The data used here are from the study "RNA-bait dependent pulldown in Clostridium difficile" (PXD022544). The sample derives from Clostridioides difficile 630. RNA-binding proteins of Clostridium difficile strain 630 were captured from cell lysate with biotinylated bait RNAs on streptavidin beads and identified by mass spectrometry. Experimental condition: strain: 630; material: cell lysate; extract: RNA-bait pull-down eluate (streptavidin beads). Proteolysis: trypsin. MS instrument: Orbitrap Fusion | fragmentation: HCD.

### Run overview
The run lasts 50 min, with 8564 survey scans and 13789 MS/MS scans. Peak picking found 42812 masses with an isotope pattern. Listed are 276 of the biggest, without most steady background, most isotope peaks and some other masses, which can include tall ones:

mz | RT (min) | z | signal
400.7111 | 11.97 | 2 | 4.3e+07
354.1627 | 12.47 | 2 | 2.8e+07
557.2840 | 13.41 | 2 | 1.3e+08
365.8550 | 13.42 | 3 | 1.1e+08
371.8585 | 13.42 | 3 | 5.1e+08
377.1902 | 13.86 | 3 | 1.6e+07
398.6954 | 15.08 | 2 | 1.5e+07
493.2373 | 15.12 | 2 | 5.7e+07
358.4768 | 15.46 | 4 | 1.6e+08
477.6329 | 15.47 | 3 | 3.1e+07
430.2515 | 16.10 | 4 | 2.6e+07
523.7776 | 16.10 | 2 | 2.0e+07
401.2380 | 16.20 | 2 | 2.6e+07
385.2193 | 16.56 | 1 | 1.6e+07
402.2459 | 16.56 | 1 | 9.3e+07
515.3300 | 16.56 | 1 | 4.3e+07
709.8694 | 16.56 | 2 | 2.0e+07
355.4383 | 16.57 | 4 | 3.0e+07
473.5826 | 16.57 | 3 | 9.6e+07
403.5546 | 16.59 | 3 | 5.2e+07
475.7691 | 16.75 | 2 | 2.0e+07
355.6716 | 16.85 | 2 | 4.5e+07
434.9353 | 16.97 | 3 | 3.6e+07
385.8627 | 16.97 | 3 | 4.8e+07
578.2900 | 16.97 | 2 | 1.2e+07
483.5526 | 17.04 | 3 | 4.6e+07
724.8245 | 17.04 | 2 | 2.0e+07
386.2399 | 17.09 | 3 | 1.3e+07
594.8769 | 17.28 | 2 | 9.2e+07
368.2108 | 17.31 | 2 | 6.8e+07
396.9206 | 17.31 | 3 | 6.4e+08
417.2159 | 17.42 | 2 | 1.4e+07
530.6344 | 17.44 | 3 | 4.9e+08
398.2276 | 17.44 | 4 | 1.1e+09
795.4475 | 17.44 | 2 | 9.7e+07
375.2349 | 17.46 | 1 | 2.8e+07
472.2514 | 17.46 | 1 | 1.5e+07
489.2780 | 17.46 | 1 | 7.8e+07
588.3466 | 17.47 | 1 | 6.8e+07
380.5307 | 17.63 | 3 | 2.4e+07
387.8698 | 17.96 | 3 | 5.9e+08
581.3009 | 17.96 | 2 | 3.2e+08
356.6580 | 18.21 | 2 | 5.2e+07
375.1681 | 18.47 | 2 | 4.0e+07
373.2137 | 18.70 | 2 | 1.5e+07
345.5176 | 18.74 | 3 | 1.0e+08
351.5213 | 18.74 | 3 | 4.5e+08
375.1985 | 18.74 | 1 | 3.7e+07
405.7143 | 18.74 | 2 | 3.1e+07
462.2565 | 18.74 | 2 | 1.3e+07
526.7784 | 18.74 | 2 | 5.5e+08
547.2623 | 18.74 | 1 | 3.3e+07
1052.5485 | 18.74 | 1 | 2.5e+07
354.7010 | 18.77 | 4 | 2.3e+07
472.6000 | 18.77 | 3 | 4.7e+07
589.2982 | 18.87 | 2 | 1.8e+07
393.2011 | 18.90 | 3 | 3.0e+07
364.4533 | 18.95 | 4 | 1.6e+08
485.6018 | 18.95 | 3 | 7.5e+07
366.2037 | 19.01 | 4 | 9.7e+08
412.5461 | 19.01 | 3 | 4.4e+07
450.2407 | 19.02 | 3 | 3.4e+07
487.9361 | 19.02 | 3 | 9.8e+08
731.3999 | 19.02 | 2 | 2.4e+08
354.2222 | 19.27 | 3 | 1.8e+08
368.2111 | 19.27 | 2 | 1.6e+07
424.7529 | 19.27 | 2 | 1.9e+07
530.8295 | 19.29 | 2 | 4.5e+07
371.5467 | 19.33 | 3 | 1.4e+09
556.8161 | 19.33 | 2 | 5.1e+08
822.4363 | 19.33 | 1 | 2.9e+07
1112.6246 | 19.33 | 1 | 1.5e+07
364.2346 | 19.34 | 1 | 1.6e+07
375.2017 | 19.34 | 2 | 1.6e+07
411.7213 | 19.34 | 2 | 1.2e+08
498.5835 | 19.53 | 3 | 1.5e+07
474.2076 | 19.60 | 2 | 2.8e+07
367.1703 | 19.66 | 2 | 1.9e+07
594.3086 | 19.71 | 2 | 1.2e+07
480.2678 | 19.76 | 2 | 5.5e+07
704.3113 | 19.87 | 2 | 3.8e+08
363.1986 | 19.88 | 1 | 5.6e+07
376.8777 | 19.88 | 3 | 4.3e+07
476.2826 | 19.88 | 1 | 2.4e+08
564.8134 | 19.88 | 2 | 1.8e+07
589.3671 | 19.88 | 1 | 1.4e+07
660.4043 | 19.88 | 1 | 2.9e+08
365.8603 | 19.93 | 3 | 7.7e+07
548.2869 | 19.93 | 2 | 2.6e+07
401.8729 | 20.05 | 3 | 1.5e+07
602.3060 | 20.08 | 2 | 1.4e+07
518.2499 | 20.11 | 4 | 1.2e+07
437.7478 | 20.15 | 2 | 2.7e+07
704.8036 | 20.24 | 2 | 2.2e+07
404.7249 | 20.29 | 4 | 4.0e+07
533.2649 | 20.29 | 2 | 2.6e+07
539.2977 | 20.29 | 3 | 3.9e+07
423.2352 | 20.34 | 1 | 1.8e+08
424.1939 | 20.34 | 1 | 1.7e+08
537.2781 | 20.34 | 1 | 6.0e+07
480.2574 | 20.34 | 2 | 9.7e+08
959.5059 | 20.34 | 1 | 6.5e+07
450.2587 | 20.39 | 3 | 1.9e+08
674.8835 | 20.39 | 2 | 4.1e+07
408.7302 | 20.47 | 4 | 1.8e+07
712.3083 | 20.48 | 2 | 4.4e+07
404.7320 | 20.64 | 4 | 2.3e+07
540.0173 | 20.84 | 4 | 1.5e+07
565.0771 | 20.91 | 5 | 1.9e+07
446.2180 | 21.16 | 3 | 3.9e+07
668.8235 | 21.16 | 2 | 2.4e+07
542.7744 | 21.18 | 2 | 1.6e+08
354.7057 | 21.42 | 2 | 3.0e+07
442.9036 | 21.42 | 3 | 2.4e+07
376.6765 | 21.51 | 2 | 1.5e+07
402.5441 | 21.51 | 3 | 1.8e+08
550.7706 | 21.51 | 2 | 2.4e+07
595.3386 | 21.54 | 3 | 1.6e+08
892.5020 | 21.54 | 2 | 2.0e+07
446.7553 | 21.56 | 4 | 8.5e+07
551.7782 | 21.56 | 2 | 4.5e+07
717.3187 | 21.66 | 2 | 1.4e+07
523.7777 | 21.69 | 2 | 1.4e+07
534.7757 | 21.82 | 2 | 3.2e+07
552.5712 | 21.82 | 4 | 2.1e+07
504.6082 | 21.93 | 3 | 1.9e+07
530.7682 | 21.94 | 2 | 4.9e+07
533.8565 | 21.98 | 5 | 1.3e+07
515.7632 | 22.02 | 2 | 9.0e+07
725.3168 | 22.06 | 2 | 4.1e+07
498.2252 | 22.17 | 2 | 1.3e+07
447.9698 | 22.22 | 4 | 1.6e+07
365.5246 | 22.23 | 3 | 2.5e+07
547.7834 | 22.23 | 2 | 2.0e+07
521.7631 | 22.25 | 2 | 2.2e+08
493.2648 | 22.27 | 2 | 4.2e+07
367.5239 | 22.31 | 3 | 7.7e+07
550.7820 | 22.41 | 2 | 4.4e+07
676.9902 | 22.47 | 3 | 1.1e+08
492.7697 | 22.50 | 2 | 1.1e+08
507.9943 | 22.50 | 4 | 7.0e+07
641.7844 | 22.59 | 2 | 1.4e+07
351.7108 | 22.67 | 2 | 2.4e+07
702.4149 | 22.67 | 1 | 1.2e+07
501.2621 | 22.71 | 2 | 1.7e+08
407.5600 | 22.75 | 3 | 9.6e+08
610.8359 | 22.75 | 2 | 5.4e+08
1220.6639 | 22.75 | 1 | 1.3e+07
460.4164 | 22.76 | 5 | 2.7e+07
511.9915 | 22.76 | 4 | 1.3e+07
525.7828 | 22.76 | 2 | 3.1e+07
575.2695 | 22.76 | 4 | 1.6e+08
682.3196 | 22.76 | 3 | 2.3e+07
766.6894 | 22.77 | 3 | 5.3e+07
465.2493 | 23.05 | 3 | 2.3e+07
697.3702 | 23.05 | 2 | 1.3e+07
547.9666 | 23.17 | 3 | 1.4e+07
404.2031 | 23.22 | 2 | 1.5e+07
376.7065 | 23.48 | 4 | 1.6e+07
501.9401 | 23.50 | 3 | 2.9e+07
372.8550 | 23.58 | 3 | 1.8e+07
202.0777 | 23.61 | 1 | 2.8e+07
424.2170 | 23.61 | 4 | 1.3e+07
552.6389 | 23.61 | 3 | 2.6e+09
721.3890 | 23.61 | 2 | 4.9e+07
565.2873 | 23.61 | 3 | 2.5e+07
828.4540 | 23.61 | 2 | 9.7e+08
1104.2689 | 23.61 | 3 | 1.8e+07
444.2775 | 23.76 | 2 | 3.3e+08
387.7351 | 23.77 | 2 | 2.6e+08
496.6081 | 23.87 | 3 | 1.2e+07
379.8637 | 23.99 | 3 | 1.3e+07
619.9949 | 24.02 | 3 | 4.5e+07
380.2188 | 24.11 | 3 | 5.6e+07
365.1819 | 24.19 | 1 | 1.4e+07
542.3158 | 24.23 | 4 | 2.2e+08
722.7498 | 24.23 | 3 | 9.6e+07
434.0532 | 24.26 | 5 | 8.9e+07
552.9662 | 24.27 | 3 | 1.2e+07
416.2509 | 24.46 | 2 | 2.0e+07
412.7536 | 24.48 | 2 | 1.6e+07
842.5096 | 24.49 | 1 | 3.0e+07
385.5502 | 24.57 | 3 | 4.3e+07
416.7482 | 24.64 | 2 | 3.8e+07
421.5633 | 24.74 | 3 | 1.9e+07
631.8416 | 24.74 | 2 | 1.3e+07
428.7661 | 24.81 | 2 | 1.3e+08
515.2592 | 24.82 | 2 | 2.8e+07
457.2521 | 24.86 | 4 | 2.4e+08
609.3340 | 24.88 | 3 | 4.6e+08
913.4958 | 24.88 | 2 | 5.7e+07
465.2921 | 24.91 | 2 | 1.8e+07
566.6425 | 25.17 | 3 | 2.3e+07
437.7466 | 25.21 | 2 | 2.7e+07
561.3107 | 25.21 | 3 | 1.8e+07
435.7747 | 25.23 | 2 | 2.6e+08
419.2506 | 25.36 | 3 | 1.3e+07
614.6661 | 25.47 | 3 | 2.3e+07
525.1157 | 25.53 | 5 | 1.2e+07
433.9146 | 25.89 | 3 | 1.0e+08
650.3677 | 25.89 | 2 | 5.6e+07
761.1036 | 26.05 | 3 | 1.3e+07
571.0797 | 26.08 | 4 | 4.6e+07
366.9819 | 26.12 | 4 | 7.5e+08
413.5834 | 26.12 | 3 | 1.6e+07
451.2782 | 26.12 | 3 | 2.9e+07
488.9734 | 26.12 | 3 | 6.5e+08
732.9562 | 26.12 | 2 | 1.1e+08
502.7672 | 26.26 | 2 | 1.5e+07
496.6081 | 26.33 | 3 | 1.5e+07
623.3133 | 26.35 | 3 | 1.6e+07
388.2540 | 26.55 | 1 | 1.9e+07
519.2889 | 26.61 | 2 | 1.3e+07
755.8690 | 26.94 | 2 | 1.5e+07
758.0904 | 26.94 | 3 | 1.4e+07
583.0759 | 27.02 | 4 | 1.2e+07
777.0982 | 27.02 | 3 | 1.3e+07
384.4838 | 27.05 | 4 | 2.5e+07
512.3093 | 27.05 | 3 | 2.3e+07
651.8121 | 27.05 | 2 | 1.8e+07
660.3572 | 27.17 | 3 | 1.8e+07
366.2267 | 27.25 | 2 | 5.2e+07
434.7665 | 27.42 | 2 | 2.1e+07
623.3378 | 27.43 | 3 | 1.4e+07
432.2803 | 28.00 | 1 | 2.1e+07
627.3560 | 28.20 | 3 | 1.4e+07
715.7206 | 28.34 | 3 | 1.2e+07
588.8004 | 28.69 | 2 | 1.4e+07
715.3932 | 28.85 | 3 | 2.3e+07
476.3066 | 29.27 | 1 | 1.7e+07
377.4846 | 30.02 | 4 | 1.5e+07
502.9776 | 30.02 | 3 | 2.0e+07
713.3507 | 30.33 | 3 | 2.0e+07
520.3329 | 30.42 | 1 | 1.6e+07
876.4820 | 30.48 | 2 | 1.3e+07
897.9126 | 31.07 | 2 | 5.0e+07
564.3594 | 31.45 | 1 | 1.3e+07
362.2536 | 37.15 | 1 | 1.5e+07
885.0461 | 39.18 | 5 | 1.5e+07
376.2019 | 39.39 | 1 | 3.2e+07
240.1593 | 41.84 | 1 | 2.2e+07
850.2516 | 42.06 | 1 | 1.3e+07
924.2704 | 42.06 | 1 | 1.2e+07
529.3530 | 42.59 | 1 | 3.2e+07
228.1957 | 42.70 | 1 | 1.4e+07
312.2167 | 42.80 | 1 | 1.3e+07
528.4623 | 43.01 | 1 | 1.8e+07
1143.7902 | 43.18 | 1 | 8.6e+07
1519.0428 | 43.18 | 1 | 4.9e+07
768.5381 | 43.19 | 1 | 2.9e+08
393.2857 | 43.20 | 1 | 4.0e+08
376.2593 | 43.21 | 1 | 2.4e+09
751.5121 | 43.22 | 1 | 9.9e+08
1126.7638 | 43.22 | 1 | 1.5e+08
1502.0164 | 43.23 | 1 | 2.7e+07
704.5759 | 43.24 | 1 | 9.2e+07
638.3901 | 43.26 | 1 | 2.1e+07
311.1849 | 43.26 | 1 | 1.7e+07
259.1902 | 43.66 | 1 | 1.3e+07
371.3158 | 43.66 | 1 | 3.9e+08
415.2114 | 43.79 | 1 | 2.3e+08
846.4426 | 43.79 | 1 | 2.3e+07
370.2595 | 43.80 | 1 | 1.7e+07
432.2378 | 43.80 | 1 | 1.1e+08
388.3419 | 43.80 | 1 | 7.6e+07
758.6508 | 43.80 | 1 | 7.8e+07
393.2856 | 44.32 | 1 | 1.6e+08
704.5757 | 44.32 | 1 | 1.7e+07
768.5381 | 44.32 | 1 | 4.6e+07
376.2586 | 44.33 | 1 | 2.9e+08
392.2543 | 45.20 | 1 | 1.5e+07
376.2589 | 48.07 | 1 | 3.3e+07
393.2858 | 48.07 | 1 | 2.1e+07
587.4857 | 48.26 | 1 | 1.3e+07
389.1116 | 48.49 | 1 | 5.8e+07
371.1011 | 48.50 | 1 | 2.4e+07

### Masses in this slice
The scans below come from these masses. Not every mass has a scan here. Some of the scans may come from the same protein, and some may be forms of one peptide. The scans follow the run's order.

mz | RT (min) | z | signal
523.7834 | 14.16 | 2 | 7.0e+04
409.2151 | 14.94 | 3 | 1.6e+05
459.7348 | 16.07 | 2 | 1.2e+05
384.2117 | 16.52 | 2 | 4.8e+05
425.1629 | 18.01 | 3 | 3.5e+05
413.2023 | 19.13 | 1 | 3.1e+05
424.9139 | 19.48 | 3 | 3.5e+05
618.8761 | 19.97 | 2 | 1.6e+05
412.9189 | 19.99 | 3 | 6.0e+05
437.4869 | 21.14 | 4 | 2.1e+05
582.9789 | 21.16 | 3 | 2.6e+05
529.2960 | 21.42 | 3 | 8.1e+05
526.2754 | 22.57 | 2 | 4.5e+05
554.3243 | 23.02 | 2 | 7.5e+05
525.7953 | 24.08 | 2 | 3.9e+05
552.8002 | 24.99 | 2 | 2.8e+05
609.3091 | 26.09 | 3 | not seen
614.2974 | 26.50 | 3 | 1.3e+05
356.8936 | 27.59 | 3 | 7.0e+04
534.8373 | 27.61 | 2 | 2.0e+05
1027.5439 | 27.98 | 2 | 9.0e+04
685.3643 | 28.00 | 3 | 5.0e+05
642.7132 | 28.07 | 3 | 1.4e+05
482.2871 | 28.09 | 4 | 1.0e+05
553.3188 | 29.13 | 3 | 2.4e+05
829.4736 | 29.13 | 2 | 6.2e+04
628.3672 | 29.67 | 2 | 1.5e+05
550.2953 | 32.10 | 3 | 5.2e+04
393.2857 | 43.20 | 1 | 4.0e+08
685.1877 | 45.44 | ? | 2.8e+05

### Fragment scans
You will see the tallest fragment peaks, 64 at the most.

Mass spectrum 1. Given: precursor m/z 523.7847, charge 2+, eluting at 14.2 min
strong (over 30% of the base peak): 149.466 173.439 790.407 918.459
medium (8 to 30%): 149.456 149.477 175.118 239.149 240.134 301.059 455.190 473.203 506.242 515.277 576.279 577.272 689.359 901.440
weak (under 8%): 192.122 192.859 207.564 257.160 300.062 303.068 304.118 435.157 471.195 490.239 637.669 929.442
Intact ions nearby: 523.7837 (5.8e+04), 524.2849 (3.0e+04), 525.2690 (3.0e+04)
Match: KQTLSNAER (firm, 99%)
Source protein: DNA mismatch repair protein MutS (mutS, Q187T6)
What each peak is: 175.118 [y1+ +R], 576.279 [y5+], 689.359 [y6+ +L], 790.407 [y7+ +T], 918.459 [y8+ +Q], 257.160 [b2+ +KQ], 901.440 [y8-NH3+], 239.149 [b2-H2O+], 240.134 [b2-NH3+], 515.277 [prec-NH3++]

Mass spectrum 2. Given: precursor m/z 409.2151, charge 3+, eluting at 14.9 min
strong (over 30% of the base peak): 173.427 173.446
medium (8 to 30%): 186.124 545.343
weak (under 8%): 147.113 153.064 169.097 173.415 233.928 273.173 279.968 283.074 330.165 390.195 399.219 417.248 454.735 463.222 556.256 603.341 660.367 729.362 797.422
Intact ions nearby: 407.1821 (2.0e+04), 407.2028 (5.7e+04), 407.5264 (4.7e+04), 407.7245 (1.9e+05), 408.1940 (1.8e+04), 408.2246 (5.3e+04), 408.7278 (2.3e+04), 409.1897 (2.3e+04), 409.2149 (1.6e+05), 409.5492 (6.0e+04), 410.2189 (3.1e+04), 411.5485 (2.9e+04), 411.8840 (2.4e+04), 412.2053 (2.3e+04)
Match: NVSQHDLREK (fair, 80%)
Source protein: ABC-type transport system, multidrug-family ATP-binding/permease (CD630_22110, Q186A1), if the peptide is right
What each peak is: 147.113 [y1+ +K], 545.343 [y4+ +LRE], 273.173 [y4++], 660.367 [y5+ +D], 797.422 [y6+ +H], 399.219 [y6++], 454.735 [y7-NH3++], 186.124 [a2+]

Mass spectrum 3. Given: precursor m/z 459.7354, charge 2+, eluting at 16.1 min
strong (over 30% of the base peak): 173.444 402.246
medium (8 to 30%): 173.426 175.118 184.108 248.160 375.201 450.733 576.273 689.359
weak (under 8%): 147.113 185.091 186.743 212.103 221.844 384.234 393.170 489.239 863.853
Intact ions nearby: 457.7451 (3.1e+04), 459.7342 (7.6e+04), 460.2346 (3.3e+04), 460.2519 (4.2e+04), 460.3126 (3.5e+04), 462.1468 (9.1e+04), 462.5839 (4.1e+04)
Against scan 1, the neutral mass is about 128.10 Da lighter. Recurring here: that scan's y1+, y5+ and y6+.
Match: QTLSNAER (firm, 99%)
Source protein: DNA mismatch repair protein MutS (mutS, Q187T6)
What each peak is: 175.118 [y1+ +R], 375.201 [y3+ +AE], 489.239 [y4+ +N], 576.273 [y5+ +S], 689.359 [y6+ +L], 212.103 [b2-H2O+], 450.733 [prec-H2O++]

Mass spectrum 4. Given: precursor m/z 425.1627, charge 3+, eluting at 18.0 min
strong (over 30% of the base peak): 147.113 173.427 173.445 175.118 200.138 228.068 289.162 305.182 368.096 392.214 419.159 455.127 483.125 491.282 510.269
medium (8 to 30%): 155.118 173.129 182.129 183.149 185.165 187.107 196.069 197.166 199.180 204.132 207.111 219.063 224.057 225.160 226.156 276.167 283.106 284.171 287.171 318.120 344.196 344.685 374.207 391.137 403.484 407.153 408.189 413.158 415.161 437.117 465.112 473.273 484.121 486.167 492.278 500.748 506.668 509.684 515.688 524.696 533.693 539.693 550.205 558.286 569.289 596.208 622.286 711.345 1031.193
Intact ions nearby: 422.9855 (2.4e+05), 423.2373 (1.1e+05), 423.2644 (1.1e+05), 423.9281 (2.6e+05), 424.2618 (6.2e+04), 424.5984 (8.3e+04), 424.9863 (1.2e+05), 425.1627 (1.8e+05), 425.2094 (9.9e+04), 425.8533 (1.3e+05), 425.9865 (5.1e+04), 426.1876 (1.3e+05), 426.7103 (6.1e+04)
Match: no peptide assigned

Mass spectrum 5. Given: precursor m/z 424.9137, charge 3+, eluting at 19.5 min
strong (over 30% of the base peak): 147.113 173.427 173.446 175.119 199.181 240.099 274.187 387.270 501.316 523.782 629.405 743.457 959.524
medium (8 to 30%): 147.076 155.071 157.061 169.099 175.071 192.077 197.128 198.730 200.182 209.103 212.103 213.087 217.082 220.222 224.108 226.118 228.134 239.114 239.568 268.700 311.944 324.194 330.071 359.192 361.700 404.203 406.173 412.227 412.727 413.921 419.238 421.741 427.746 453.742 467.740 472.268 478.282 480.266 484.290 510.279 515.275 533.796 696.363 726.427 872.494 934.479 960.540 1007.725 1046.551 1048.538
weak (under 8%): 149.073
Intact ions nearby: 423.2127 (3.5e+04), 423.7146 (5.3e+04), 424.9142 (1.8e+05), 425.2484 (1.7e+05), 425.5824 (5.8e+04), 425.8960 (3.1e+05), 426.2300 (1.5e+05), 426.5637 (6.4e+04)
Match: IISSENKNLVR (firm, 99%)
Source protein: DNA 3'-5' helicase (CD630_10380, Q18AN6)
What each peak is: 175.119 [y1+ +R], 274.187 [y2+ +V], 387.270 [y3+ +L], 501.316 [y4+ +N], 629.405 [y5+ +K], 743.457 [y6+ +N], 872.494 [y7+ +E], 959.524 [y8+ +S], 480.266 [y8++], 1046.551 [y9+ +S], 523.782 [y9++], 484.290 [y4-NH3+], 726.427 [y6-NH3+], 427.746 [y7-H2O++], 515.275 [y9-NH3++], 199.181 [a2+], 419.238 [prec-NH3+++], 147.076 [int(SS-CO)], 157.061 [int(SS-H2O)], 175.071 [int(SS)], 217.082 [int(SE)], 228.134 [int(NL)]

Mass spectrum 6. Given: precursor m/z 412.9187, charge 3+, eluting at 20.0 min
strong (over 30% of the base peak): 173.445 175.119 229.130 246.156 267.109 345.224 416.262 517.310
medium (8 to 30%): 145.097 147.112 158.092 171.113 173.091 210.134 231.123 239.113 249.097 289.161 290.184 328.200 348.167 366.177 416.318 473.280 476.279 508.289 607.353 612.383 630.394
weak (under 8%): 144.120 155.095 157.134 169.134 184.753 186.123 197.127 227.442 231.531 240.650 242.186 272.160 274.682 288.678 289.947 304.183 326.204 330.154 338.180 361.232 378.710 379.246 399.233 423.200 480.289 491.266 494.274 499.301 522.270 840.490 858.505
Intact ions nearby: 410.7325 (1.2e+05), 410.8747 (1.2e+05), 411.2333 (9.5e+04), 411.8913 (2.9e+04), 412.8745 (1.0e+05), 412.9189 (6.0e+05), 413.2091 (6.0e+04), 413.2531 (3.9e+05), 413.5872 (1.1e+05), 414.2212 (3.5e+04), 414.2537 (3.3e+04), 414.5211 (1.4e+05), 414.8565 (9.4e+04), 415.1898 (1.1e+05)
Match: LKHEVLTAVAR (firm, 99%)
Source protein: Iron-dependent hydrogenase (CD630_08940, Q18A86)
What each peak is: 175.119 [y1+ +R], 246.156 [y2+ +A], 345.224 [y3+ +V], 416.262 [y4+ +A], 517.310 [y5+ +T], 630.394 [y6+ +L], 858.505 [y8+ +EV], 242.186 [b2+ +LK], 379.246 [b3+ +H], 508.289 [b4+ +E], 607.353 [b5+ +V], 304.183 [b5++], 158.092 [y1-NH3+], 229.130 [y2-NH3+], 328.200 [y3-NH3+], 399.233 [y4-NH3+], 499.301 [y5-H2O+], 612.383 [y6-H2O+], 840.490 [y8-H2O+], 361.232 [b3-H2O+], 491.266 [b4-NH3+], 480.289 [a4+], 145.097 [int(TA-CO)], 171.113 [int(AV)], 173.091 [int(TA)], 239.113 [int(HE-CO)], 249.097 [int(HE-H2O)], 267.109 [int(HE)], 272.160 [int(TAV)], 348.167 [int(HEV-H2O)], 366.177 [int(HEV)], 494.274 [int(KHEV)]

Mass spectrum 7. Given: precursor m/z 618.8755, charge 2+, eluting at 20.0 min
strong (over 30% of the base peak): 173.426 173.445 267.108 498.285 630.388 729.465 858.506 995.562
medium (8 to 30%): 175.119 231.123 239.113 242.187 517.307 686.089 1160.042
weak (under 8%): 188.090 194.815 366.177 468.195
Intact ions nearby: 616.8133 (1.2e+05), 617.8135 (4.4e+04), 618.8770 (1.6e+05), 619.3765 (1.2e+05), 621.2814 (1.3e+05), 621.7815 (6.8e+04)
The same neutral mass as scan 6, in a different charge state and at about the same time. The peaks in common include that scan's b2+, y1+, y5+, y6+ and y8+.
Match: LKHEVLTAVAR (firm, 99%)
Source protein: Iron-dependent hydrogenase (CD630_08940, Q18A86)
What each peak is: 175.119 [y1+ +R], 517.307 [y5+], 630.388 [y6+ +L], 729.465 [y7+ +V], 858.506 [y8+ +E], 995.562 [y9+ +H], 498.285 [y9++], 242.187 [b2+ +LK], 239.113 [int(HE-CO)], 267.108 [int(HE)], 366.177 [int(HEV)]

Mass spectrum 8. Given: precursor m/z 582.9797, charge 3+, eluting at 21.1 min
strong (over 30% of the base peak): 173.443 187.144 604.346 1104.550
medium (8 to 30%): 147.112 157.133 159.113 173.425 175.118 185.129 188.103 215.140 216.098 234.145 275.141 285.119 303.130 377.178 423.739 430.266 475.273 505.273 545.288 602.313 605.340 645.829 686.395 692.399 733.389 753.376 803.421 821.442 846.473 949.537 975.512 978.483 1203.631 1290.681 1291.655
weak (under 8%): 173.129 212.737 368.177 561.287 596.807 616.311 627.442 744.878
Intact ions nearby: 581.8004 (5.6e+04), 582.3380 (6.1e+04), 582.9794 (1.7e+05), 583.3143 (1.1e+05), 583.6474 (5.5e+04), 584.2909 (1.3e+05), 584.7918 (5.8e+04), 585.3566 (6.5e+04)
Match: IKNTSVEELEVKSDR (firm, 99%)
Source protein: Sigma-54 interacting protein (CD630_32330, Q17ZX8)
What each peak is: 175.118 [y1+ +R], 377.178 [y3+ +SD], 505.273 [y4+ +K], 604.346 [y5+ +V], 733.389 [y6+ +E], 846.473 [y7+ +L], 423.739 [y7++], 975.512 [y8+ +E], 1104.550 [y9+ +E], 1203.631 [y10+ +V], 602.313 [y10++], 645.829 [y11++ +S], 753.376 [y13++ +NT], 545.288 [y14+++ +K], 285.119 [int(NTS-H2O)], 303.130 [int(NTS)]
Apparently also in the isolation window: TIKEVYPVSK/2 at m/z 582.34, with 147.112 [y1+], 215.140 [b2+], 234.145 [y2+], 430.266 [y4+], 692.399 [y6+], 821.442 [y7+], 949.537 [y8+]

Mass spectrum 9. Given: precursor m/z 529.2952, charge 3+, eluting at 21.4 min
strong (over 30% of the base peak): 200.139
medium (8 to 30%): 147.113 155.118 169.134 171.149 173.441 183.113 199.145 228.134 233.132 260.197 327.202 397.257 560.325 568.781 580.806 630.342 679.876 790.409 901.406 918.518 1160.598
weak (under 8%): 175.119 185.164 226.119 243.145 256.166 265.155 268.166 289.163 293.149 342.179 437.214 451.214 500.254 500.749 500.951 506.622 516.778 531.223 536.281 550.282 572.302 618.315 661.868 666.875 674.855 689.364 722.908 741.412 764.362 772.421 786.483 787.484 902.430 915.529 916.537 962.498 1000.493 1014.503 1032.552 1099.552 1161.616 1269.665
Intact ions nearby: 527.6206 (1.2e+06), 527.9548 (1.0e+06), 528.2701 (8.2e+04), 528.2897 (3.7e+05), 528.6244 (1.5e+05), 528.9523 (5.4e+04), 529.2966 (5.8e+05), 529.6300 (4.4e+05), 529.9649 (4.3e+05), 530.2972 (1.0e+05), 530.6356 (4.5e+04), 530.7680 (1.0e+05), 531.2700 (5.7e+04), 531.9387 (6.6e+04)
Match: NIVVGANKTEYHIK (firm, 99%)
Source protein: Proline--tRNA ligase 1 (proS1, Q18CD2)
What each peak is: 147.113 [y1+ +K], 260.197 [y2+ +I], 397.257 [y3+ +H], 560.325 [y4+ +Y], 689.364 [y5+ +E], 790.409 [y6+ +T], 918.518 [y7+ +K], 1032.552 [y8+ +N], 516.778 [y8++], 1160.598 [y10+ +GA], 580.806 [y10++], 630.342 [y11++ +V], 679.876 [y12++ +V], 228.134 [b2+ +NI], 327.202 [b3+ +V], 572.302 [y10-NH3++], 200.139 [a2+], 171.149 [int(VV-CO)], 199.145 [int(VV)], 243.145 [int(NK)], 256.166 [int(VVG)], 342.179 [int(VGAN)], 531.223 [int(TEYH)]

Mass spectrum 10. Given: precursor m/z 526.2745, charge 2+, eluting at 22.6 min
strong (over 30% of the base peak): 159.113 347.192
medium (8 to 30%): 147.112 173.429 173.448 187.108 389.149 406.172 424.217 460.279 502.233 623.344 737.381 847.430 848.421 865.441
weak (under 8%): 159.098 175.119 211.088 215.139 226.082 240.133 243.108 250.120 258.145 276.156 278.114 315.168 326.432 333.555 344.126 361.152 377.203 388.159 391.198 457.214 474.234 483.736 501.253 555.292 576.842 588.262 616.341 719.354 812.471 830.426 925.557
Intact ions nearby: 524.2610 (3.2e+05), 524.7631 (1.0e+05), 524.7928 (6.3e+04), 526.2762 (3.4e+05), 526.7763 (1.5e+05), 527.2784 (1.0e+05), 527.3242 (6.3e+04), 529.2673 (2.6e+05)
Match: SVQNYIAEK (firm, 99%)
Source protein: Iron-dependent hydrogenase (CD630_08940, Q18A86)
What each peak is: 147.112 [y1+ +K], 276.156 [y2+ +E], 347.192 [y3+ +A], 460.279 [y4+ +I], 623.344 [y5+ +Y], 737.381 [y6+ +N], 865.441 [y7+ +Q], 187.108 [b2+ +SV], 315.168 [b3+ +Q], 258.145 [y2-H2O+], 847.430 [y7-H2O+], 848.421 [y7-NH3+], 424.217 [y7-H2O++], 159.113 [a2+], 243.108 [int(QN)], 250.120 [int(NY-CO)], 278.114 [int(NY)], 391.198 [int(NYI)], 406.172 [int(QNY)]

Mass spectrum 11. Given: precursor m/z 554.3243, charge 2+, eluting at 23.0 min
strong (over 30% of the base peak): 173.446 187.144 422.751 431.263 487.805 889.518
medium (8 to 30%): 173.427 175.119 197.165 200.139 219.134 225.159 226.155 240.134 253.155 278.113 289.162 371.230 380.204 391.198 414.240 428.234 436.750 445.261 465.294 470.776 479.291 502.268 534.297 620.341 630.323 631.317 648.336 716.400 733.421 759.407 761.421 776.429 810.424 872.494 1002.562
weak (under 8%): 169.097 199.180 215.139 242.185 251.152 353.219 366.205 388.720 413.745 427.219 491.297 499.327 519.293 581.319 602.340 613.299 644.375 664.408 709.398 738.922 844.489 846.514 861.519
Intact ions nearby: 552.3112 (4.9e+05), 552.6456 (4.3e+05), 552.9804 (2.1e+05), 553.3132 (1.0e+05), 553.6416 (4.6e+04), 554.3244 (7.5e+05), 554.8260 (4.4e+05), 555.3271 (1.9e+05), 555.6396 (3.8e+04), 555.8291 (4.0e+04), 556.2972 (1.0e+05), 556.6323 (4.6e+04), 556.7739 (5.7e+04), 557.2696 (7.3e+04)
Match: KIEKYNIIS (tentative, 55%)
Source protein: Sigma-54 interacting protein (CD630_32330, Q17ZX8), if the peptide is right
What each peak is: 219.134 [y2+ +IS], 242.185 [b2+ +KI], 371.230 [b3+ +E], 499.327 [b4+ +K], 776.429 [b6+ +YN], 388.720 [b6++], 889.518 [b7+ +I], 445.261 [b7++], 225.159 [b2-NH3+], 353.219 [b3-H2O+], 644.375 [b5-H2O+], 759.407 [b6-NH3+], 380.204 [b6-NH3++], 872.494 [b7-NH3+], 436.750 [b7-NH3++], 861.519 [a7+], 391.198 [int(YNI)], 519.293 [int(KYNI)], 534.297 [int(IEKY)]

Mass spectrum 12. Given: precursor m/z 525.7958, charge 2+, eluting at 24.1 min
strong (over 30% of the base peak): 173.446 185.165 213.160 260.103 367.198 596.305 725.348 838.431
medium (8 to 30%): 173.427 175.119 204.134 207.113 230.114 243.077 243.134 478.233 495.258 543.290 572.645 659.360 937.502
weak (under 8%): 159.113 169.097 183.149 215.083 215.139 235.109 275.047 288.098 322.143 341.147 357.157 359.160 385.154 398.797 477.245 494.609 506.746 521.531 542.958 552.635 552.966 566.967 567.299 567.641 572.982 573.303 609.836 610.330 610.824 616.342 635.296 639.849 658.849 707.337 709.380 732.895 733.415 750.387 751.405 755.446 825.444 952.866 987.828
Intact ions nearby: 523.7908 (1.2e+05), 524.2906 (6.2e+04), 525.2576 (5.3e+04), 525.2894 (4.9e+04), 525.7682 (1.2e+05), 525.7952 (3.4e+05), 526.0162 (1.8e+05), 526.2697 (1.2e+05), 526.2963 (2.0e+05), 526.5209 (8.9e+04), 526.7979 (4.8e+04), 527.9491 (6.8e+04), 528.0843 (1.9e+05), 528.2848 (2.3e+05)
Match: IVIETQYGK (firm, 99%)
Source protein: Trigger factor (tig, Q180E9)
What each peak is: 204.134 [y2+ +GK], 367.198 [y3+ +Y], 495.258 [y4+ +Q], 596.305 [y5+ +T], 725.348 [y6+ +E], 838.431 [y7+ +I], 937.502 [y8+ +V], 213.160 [b2+ +IV], 477.245 [y4-H2O+], 478.233 [y4-NH3+], 707.337 [y6-H2O+], 185.165 [a2+], 215.139 [int(IE-CO)], 230.114 [int(TQ)], 243.134 [int(IE)]

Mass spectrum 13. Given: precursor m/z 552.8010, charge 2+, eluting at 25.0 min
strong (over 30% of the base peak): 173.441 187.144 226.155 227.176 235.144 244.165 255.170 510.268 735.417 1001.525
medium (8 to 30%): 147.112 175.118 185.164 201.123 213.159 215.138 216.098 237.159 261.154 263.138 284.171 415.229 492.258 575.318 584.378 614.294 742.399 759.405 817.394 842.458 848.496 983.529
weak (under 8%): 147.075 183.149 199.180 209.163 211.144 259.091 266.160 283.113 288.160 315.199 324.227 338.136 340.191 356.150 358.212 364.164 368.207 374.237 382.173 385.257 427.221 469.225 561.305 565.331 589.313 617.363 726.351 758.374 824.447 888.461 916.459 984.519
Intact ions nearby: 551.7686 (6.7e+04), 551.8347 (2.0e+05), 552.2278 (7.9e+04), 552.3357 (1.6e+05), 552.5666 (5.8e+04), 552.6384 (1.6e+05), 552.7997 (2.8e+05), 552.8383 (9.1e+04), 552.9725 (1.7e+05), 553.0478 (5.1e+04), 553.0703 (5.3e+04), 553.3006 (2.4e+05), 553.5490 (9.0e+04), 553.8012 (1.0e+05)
Match: YVEEPLINK (good, 90%)
Source protein: DNA mismatch repair protein MutS (mutS, Q187T6)
What each peak is: 147.112 [y1+ +K], 261.154 [y2+ +N], 374.237 [y3+ +I], 244.165 [y4++ +L], 584.378 [y5+ +P], 842.458 [y7+ +EE], 263.138 [b2+ +YV], 824.447 [y7-H2O+], 235.144 [a2+]

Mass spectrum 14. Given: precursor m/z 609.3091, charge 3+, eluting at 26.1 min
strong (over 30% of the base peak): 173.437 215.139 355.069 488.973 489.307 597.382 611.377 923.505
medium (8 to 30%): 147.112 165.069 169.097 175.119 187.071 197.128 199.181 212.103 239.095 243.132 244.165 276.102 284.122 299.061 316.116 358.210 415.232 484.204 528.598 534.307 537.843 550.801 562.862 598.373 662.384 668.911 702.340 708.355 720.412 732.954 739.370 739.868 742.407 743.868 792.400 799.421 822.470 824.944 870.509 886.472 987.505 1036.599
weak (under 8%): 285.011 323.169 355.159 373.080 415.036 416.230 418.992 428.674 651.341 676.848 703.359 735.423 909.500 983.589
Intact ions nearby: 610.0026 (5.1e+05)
Match: EIPADAEITSHQLM[Oxidation]VR (firm, 99%)
Source protein: Proline--tRNA ligase 1 (proS1, Q18CD2)
What each peak is: 175.119 [y1+ +R], 534.307 [y4+ +LM[Oxidation]V], 799.421 [y6+ +HQ], 886.472 [y7+ +S], 987.505 [y8+ +T], 550.801 [y9++ +I], 708.355 [y12++ +DAE], 743.868 [y13++ +A], 792.400 [y14++ +P], 528.598 [y14+++], 243.132 [b2+ +EI], 703.359 [b13++], 323.169 [y5-NH3++], 735.423 [y6-CH4SO+], 923.505 [y8-CH4SO+], 215.139 [a2+]
Apparently also in the isolation window: M[Oxidation]QINPDKIKDVIGPGGK/3 at m/z 609.33, with 147.112 [y1+], 276.102 [b2+], 358.210 [y4+], 415.232 [y5+], 742.407 [y8+], 870.509 [y9+], 983.589 [y10+]

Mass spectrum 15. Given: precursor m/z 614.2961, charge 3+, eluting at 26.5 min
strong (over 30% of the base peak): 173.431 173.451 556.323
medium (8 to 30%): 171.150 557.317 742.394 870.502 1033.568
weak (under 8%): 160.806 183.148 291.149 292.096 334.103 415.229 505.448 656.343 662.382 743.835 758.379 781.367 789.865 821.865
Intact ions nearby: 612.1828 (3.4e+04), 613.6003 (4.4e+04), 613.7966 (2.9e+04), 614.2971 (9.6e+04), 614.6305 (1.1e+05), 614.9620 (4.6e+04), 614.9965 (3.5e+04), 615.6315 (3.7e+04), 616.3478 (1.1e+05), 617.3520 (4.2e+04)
Match: VVDAM[Oxidation]M[Oxidation]EYKWPGNIR (good, 90%)
Source protein: Sigma-54 interacting protein (CD630_32330, Q17ZX8)
What each peak is: 556.323 [y5+], 742.394 [y6+ +W], 870.502 [y7+ +K], 1033.568 [y8+ +Y], 821.865 [y13++], 171.150 [a2+]

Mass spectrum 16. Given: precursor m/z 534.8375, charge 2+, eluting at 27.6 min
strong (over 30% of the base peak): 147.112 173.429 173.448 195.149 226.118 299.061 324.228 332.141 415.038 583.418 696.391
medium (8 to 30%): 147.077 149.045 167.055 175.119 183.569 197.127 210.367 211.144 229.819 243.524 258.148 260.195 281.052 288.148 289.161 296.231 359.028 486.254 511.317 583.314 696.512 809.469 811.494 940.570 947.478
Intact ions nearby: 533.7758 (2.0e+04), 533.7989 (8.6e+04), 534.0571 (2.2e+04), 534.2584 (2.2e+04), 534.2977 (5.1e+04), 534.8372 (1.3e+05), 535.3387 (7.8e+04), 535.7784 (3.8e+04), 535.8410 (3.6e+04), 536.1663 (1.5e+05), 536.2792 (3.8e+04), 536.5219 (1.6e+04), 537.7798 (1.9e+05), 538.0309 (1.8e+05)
Match: KEDIPLIIK (firm, 99%)
Source protein: Sigma-54 interacting protein (CD630_32330, Q17ZX8)
What each peak is: 147.112 [y1+ +K], 260.195 [y2+ +I], 583.418 [y5+ +PLI], 696.512 [y6+ +I], 940.570 [y8+ +ED], 258.148 [b2+ +KE], 486.254 [b4+ +DI], 583.314 [b5+ +P], 696.391 [b6+ +L], 809.469 [b7+ +I], 324.228 [int(IPL)]

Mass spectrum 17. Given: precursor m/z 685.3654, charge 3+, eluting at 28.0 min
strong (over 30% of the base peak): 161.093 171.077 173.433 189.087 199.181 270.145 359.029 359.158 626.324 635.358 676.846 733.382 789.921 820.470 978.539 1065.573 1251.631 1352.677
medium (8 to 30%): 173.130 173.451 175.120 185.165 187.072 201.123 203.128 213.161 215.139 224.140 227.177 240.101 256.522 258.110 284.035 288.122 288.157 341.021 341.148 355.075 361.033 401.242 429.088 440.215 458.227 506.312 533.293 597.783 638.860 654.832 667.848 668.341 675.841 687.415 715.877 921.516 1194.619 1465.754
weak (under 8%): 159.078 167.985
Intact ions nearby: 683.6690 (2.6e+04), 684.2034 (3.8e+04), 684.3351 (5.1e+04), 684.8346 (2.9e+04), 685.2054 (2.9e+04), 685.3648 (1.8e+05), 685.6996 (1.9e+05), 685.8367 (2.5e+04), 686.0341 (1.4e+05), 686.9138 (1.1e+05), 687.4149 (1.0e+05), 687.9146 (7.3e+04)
Match: STSTVLITGESGTGKELFAR (firm, 99%)
Source protein: Sigma-54 interacting protein (CD630_32330, Q17ZX8)
What each peak is: 175.120 [y1+ +R], 506.312 [y4+ +LFA], 635.358 [y5+ +E], 820.470 [y7+ +GK], 921.516 [y8+ +T], 978.539 [y9+ +G], 1065.573 [y10+ +S], 533.293 [y10++], 1194.619 [y11+ +E], 1251.631 [y12+ +G], 626.324 [y12++], 1352.677 [y13+ +T], 676.846 [y13++], 1465.754 [y14+ +I], 733.382 [y14++], 789.921 [y15++ +L], 189.087 [b2+ +ST], 667.848 [y13-H2O++], 668.341 [y13-NH3++], 171.077 [b2-H2O+], 258.110 [b3-H2O+], 359.158 [b4-H2O+], 458.227 [b5-H2O+], 161.093 [a2+], 159.078 [int(TG)], 173.130 [int(TV-CO)], 185.165 [int(VL-CO)], 187.072 [int(GE)], 199.181 [int(LI-CO)], 201.123 [int(TV)], 213.161 [int(VL)], 215.139 [int(IT)], 227.177 [int(LI)], 270.145 [int(STV-H2O)], 288.122 [int(TGE)], 288.157 [int(STV)], 401.242 [int(STVL)]

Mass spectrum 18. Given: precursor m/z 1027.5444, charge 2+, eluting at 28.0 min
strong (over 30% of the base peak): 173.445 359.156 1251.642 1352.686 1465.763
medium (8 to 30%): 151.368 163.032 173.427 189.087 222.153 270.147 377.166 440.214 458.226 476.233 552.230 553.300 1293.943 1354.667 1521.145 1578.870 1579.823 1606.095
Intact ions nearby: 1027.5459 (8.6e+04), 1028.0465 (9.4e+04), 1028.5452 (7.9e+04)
Same neutral mass as scan 17, at another charge and at about the same time. The peaks in common include that scan's b2+, y12+, y13+ and y14+.
Match: STSTVLITGESGTGKELFAR (good, 90%)
Source protein: Sigma-54 interacting protein (CD630_32330, Q17ZX8)
What each peak is: 1251.642 [y12+], 1352.686 [y13+ +T], 1465.763 [y14+ +I], 1578.870 [y15+ +L], 189.087 [b2+ +ST], 377.166 [b4+ +ST], 476.233 [b5+ +V], 359.156 [b4-H2O+], 458.226 [b5-H2O+]

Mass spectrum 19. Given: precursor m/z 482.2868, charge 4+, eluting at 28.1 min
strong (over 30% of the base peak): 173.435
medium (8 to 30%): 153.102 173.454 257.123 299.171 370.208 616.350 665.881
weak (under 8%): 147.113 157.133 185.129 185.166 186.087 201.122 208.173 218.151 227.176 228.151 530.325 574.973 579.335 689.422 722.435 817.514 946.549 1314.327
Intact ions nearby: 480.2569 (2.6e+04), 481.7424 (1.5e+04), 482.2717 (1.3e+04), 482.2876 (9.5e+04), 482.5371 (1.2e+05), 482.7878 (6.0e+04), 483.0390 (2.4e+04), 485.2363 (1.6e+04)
Match: IANAILVGDIEKTKEIAK (firm, 99%)
Source protein: Phosphate butyryltransferase (ptb, Q18CK4)
What each peak is: 147.113 [y1+ +K], 218.151 [y2+ +A], 689.422 [y6+], 817.514 [y7+ +K], 946.549 [y8+ +E], 530.325 [y9++ +I], 616.350 [y11++ +GD], 665.881 [y12++ +V], 722.435 [y13++ +L], 185.129 [b2+ +IA], 299.171 [b3+ +N], 370.208 [b4+ +A], 201.122 [y2-NH3+], 157.133 [a2+], 186.087 [int(AN)], 227.176 [int(IL)], 257.123 [int(ANA)]

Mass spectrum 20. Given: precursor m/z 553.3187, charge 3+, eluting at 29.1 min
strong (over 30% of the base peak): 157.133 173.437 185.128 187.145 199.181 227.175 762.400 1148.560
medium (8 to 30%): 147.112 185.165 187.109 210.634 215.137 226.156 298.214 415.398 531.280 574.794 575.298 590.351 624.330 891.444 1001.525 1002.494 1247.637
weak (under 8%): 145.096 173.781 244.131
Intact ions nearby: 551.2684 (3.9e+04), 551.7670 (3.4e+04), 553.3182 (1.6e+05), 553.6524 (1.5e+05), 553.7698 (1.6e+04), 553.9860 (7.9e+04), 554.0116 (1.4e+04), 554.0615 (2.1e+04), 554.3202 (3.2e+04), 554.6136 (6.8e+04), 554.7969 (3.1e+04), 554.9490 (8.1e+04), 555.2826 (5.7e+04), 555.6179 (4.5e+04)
Match: AILIVSGLEGDSKEVK (firm, 99%)
Source protein: ABC-type transport system, multidrug-family ATP-binding/permease (CD630_22110, Q186A1)
What each peak is: 147.112 [y1+ +K], 590.351 [y5+], 762.400 [y7+ +GD], 891.444 [y8+ +E], 531.280 [y10++ +GL], 1148.560 [y11+ +S], 574.794 [y11++], 1247.637 [y12+ +V], 624.330 [y12++], 185.128 [b2+ +AI], 298.214 [b3+ +L], 157.133 [a2+], 187.109 [int(VS)], 199.181 [int(IL-CO)], 227.175 [int(IL)], 244.131 [int(VSG)], 575.298 [y11++ M+1]

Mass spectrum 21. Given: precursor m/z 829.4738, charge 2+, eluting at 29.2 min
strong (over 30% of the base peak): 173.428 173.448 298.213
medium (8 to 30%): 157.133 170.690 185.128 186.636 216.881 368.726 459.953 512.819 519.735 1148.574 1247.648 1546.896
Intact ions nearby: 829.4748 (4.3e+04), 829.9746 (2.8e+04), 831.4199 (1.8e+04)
The same neutral mass as scan 20, at another charge and at about the same time. Shared peaks include that scan's b2+, b3+, y11+ and y12+.
Match: AILIVSGLEGDSKEVK (good, 90%)
Source protein: ABC-type transport system, multidrug-family ATP-binding/permease (CD630_22110, Q186A1)
What each peak is: 1148.574 [y11+], 1247.648 [y12+ +V], 185.128 [b2+ +AI], 298.213 [b3+ +L], 157.133 [a2+]

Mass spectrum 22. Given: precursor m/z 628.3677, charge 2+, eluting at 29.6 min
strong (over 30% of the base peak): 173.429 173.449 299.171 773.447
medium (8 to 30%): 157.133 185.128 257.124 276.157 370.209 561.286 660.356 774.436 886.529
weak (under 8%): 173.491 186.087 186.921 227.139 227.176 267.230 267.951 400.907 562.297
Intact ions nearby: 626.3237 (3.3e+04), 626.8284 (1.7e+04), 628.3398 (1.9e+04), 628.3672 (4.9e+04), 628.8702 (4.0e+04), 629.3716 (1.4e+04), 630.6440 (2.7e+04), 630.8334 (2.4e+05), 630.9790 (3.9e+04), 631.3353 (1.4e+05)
Against scan 19, the neutral mass is about 670.40 Da lighter. The peaks in common include scan 19's b2+, b3+ and b4+. Shifted by that mass: that scan's y8+ to 276.157 (y2+ here).
Match: IANAILVGDIEK (firm, 99%)
Source protein: Phosphate butyryltransferase (ptb, Q18CK4)
What each peak is: 276.157 [y2+ +EK], 561.286 [y5+ +GDI], 660.356 [y6+ +V], 773.447 [y7+ +L], 886.529 [y8+ +I], 185.128 [b2+ +IA], 299.171 [b3+ +N], 370.209 [b4+ +A], 157.133 [a2+], 257.124 [int(ANA)]

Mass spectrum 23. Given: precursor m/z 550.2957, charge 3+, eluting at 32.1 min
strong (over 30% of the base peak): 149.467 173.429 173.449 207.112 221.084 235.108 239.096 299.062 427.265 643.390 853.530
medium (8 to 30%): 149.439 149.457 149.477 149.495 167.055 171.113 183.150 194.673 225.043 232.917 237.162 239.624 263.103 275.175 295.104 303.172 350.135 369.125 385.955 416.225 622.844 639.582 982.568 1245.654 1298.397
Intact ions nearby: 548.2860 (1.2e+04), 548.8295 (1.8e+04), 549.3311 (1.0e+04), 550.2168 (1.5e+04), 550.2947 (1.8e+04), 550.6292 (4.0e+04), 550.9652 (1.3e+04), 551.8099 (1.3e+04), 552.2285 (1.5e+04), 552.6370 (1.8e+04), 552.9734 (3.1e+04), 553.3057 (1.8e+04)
Match: GLSFDFEPIKVSGPR (good, 90%)
Source protein: Iron-dependent hydrogenase (CD630_08940, Q18A86)
What each peak is: 416.225 [y4+], 643.390 [y6+ +KV], 853.530 [y8+ +PI], 427.265 [y8++], 982.568 [y9+ +E], 622.844 [y11++ +DF], 171.113 [b2+ +GL], 350.135 [int(SFD)]

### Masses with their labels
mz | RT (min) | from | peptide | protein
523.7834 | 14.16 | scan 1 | KQTLSNAER | mutS
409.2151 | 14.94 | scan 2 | NVSQHDLREK (uncertain) | ABC-type transport system, multidrug-family ATP-binding/permease (Q186A1), if the peptide is right
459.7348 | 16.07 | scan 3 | QTLSNAER | mutS
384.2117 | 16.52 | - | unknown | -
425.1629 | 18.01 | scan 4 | unknown | -
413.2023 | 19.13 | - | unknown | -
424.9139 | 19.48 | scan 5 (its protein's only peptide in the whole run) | IISSENKNLVR | DNA 3'-5' helicase (Q18AN6) (rests on one peptide)
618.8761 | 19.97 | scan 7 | LKHEVLTAVAR | Iron-dependent hydrogenase (Q18A86)
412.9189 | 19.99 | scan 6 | LKHEVLTAVAR | Iron-dependent hydrogenase (Q18A86)
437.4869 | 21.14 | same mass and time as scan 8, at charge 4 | IKNTSVEELEVKSDR | Sigma-54 interacting protein (Q17ZX8)
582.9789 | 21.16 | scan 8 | IKNTSVEELEVKSDR | Sigma-54 interacting protein (Q17ZX8)
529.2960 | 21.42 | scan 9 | NIVVGANKTEYHIK | proS1
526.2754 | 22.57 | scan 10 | SVQNYIAEK | Iron-dependent hydrogenase (Q18A86)
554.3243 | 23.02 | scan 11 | KIEKYNIIS (uncertain) | Sigma-54 interacting protein (Q17ZX8), if the peptide is right
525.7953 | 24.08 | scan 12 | IVIETQYGK | tig
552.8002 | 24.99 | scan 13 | YVEEPLINK | mutS
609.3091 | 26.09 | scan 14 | EIPADAEITSHQLM[Oxidation]VR | proS1
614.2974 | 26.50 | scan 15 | VVDAM[Oxidation]M[Oxidation]EYKWPGNIR | Sigma-54 interacting protein (Q17ZX8)
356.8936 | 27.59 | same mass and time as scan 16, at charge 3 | KEDIPLIIK | Sigma-54 interacting protein (Q17ZX8)
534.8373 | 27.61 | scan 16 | KEDIPLIIK | Sigma-54 interacting protein (Q17ZX8)
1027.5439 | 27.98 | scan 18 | STSTVLITGESGTGKELFAR | Sigma-54 interacting protein (Q17ZX8)
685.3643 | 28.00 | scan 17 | STSTVLITGESGTGKELFAR | Sigma-54 interacting protein (Q17ZX8)
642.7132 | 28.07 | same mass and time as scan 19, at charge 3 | IANAILVGDIEKTKEIAK | ptb
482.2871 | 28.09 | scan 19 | IANAILVGDIEKTKEIAK | ptb
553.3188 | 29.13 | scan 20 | AILIVSGLEGDSKEVK | ABC-type transport system, multidrug-family ATP-binding/permease (Q186A1)
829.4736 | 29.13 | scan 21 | AILIVSGLEGDSKEVK | ABC-type transport system, multidrug-family ATP-binding/permease (Q186A1)
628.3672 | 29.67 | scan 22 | IANAILVGDIEK | ptb
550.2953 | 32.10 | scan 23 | GLSFDFEPIKVSGPR | Iron-dependent hydrogenase (Q18A86)
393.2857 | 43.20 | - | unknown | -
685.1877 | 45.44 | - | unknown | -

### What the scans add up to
- Scans 1, 3 and 13: 3 peptides of DNA mismatch repair protein MutS (mutS, Q187T6). These scans cover residues 309-317 and 496-504 of its 947 residues.
- Scans 6, 7, 10 and 23: 3 peptides of Iron-dependent hydrogenase (CD630_08940, Q18A86). These scans cover residues 11-21 and 402-425 of its 498 residues.
- Scans 8, 15, 16, 17 and 18: 4 peptides of Sigma-54 interacting protein (CD630_32330, Q17ZX8). These scans cover residues 300-319, 456-464, 485-499 and 526-540 of its 591 residues. Scan 11 may belong here too.
- Scans 9 and 14: 2 peptides of Proline--tRNA ligase 1 (proS1, Q18CD2). These scans cover residues 13-28 and 354-367 of its 571 residues.
- Scans 19 and 22: 2 peptides of Phosphate butyryltransferase (ptb, Q18CK4). These scans cover residues 41-58 of its 300 residues.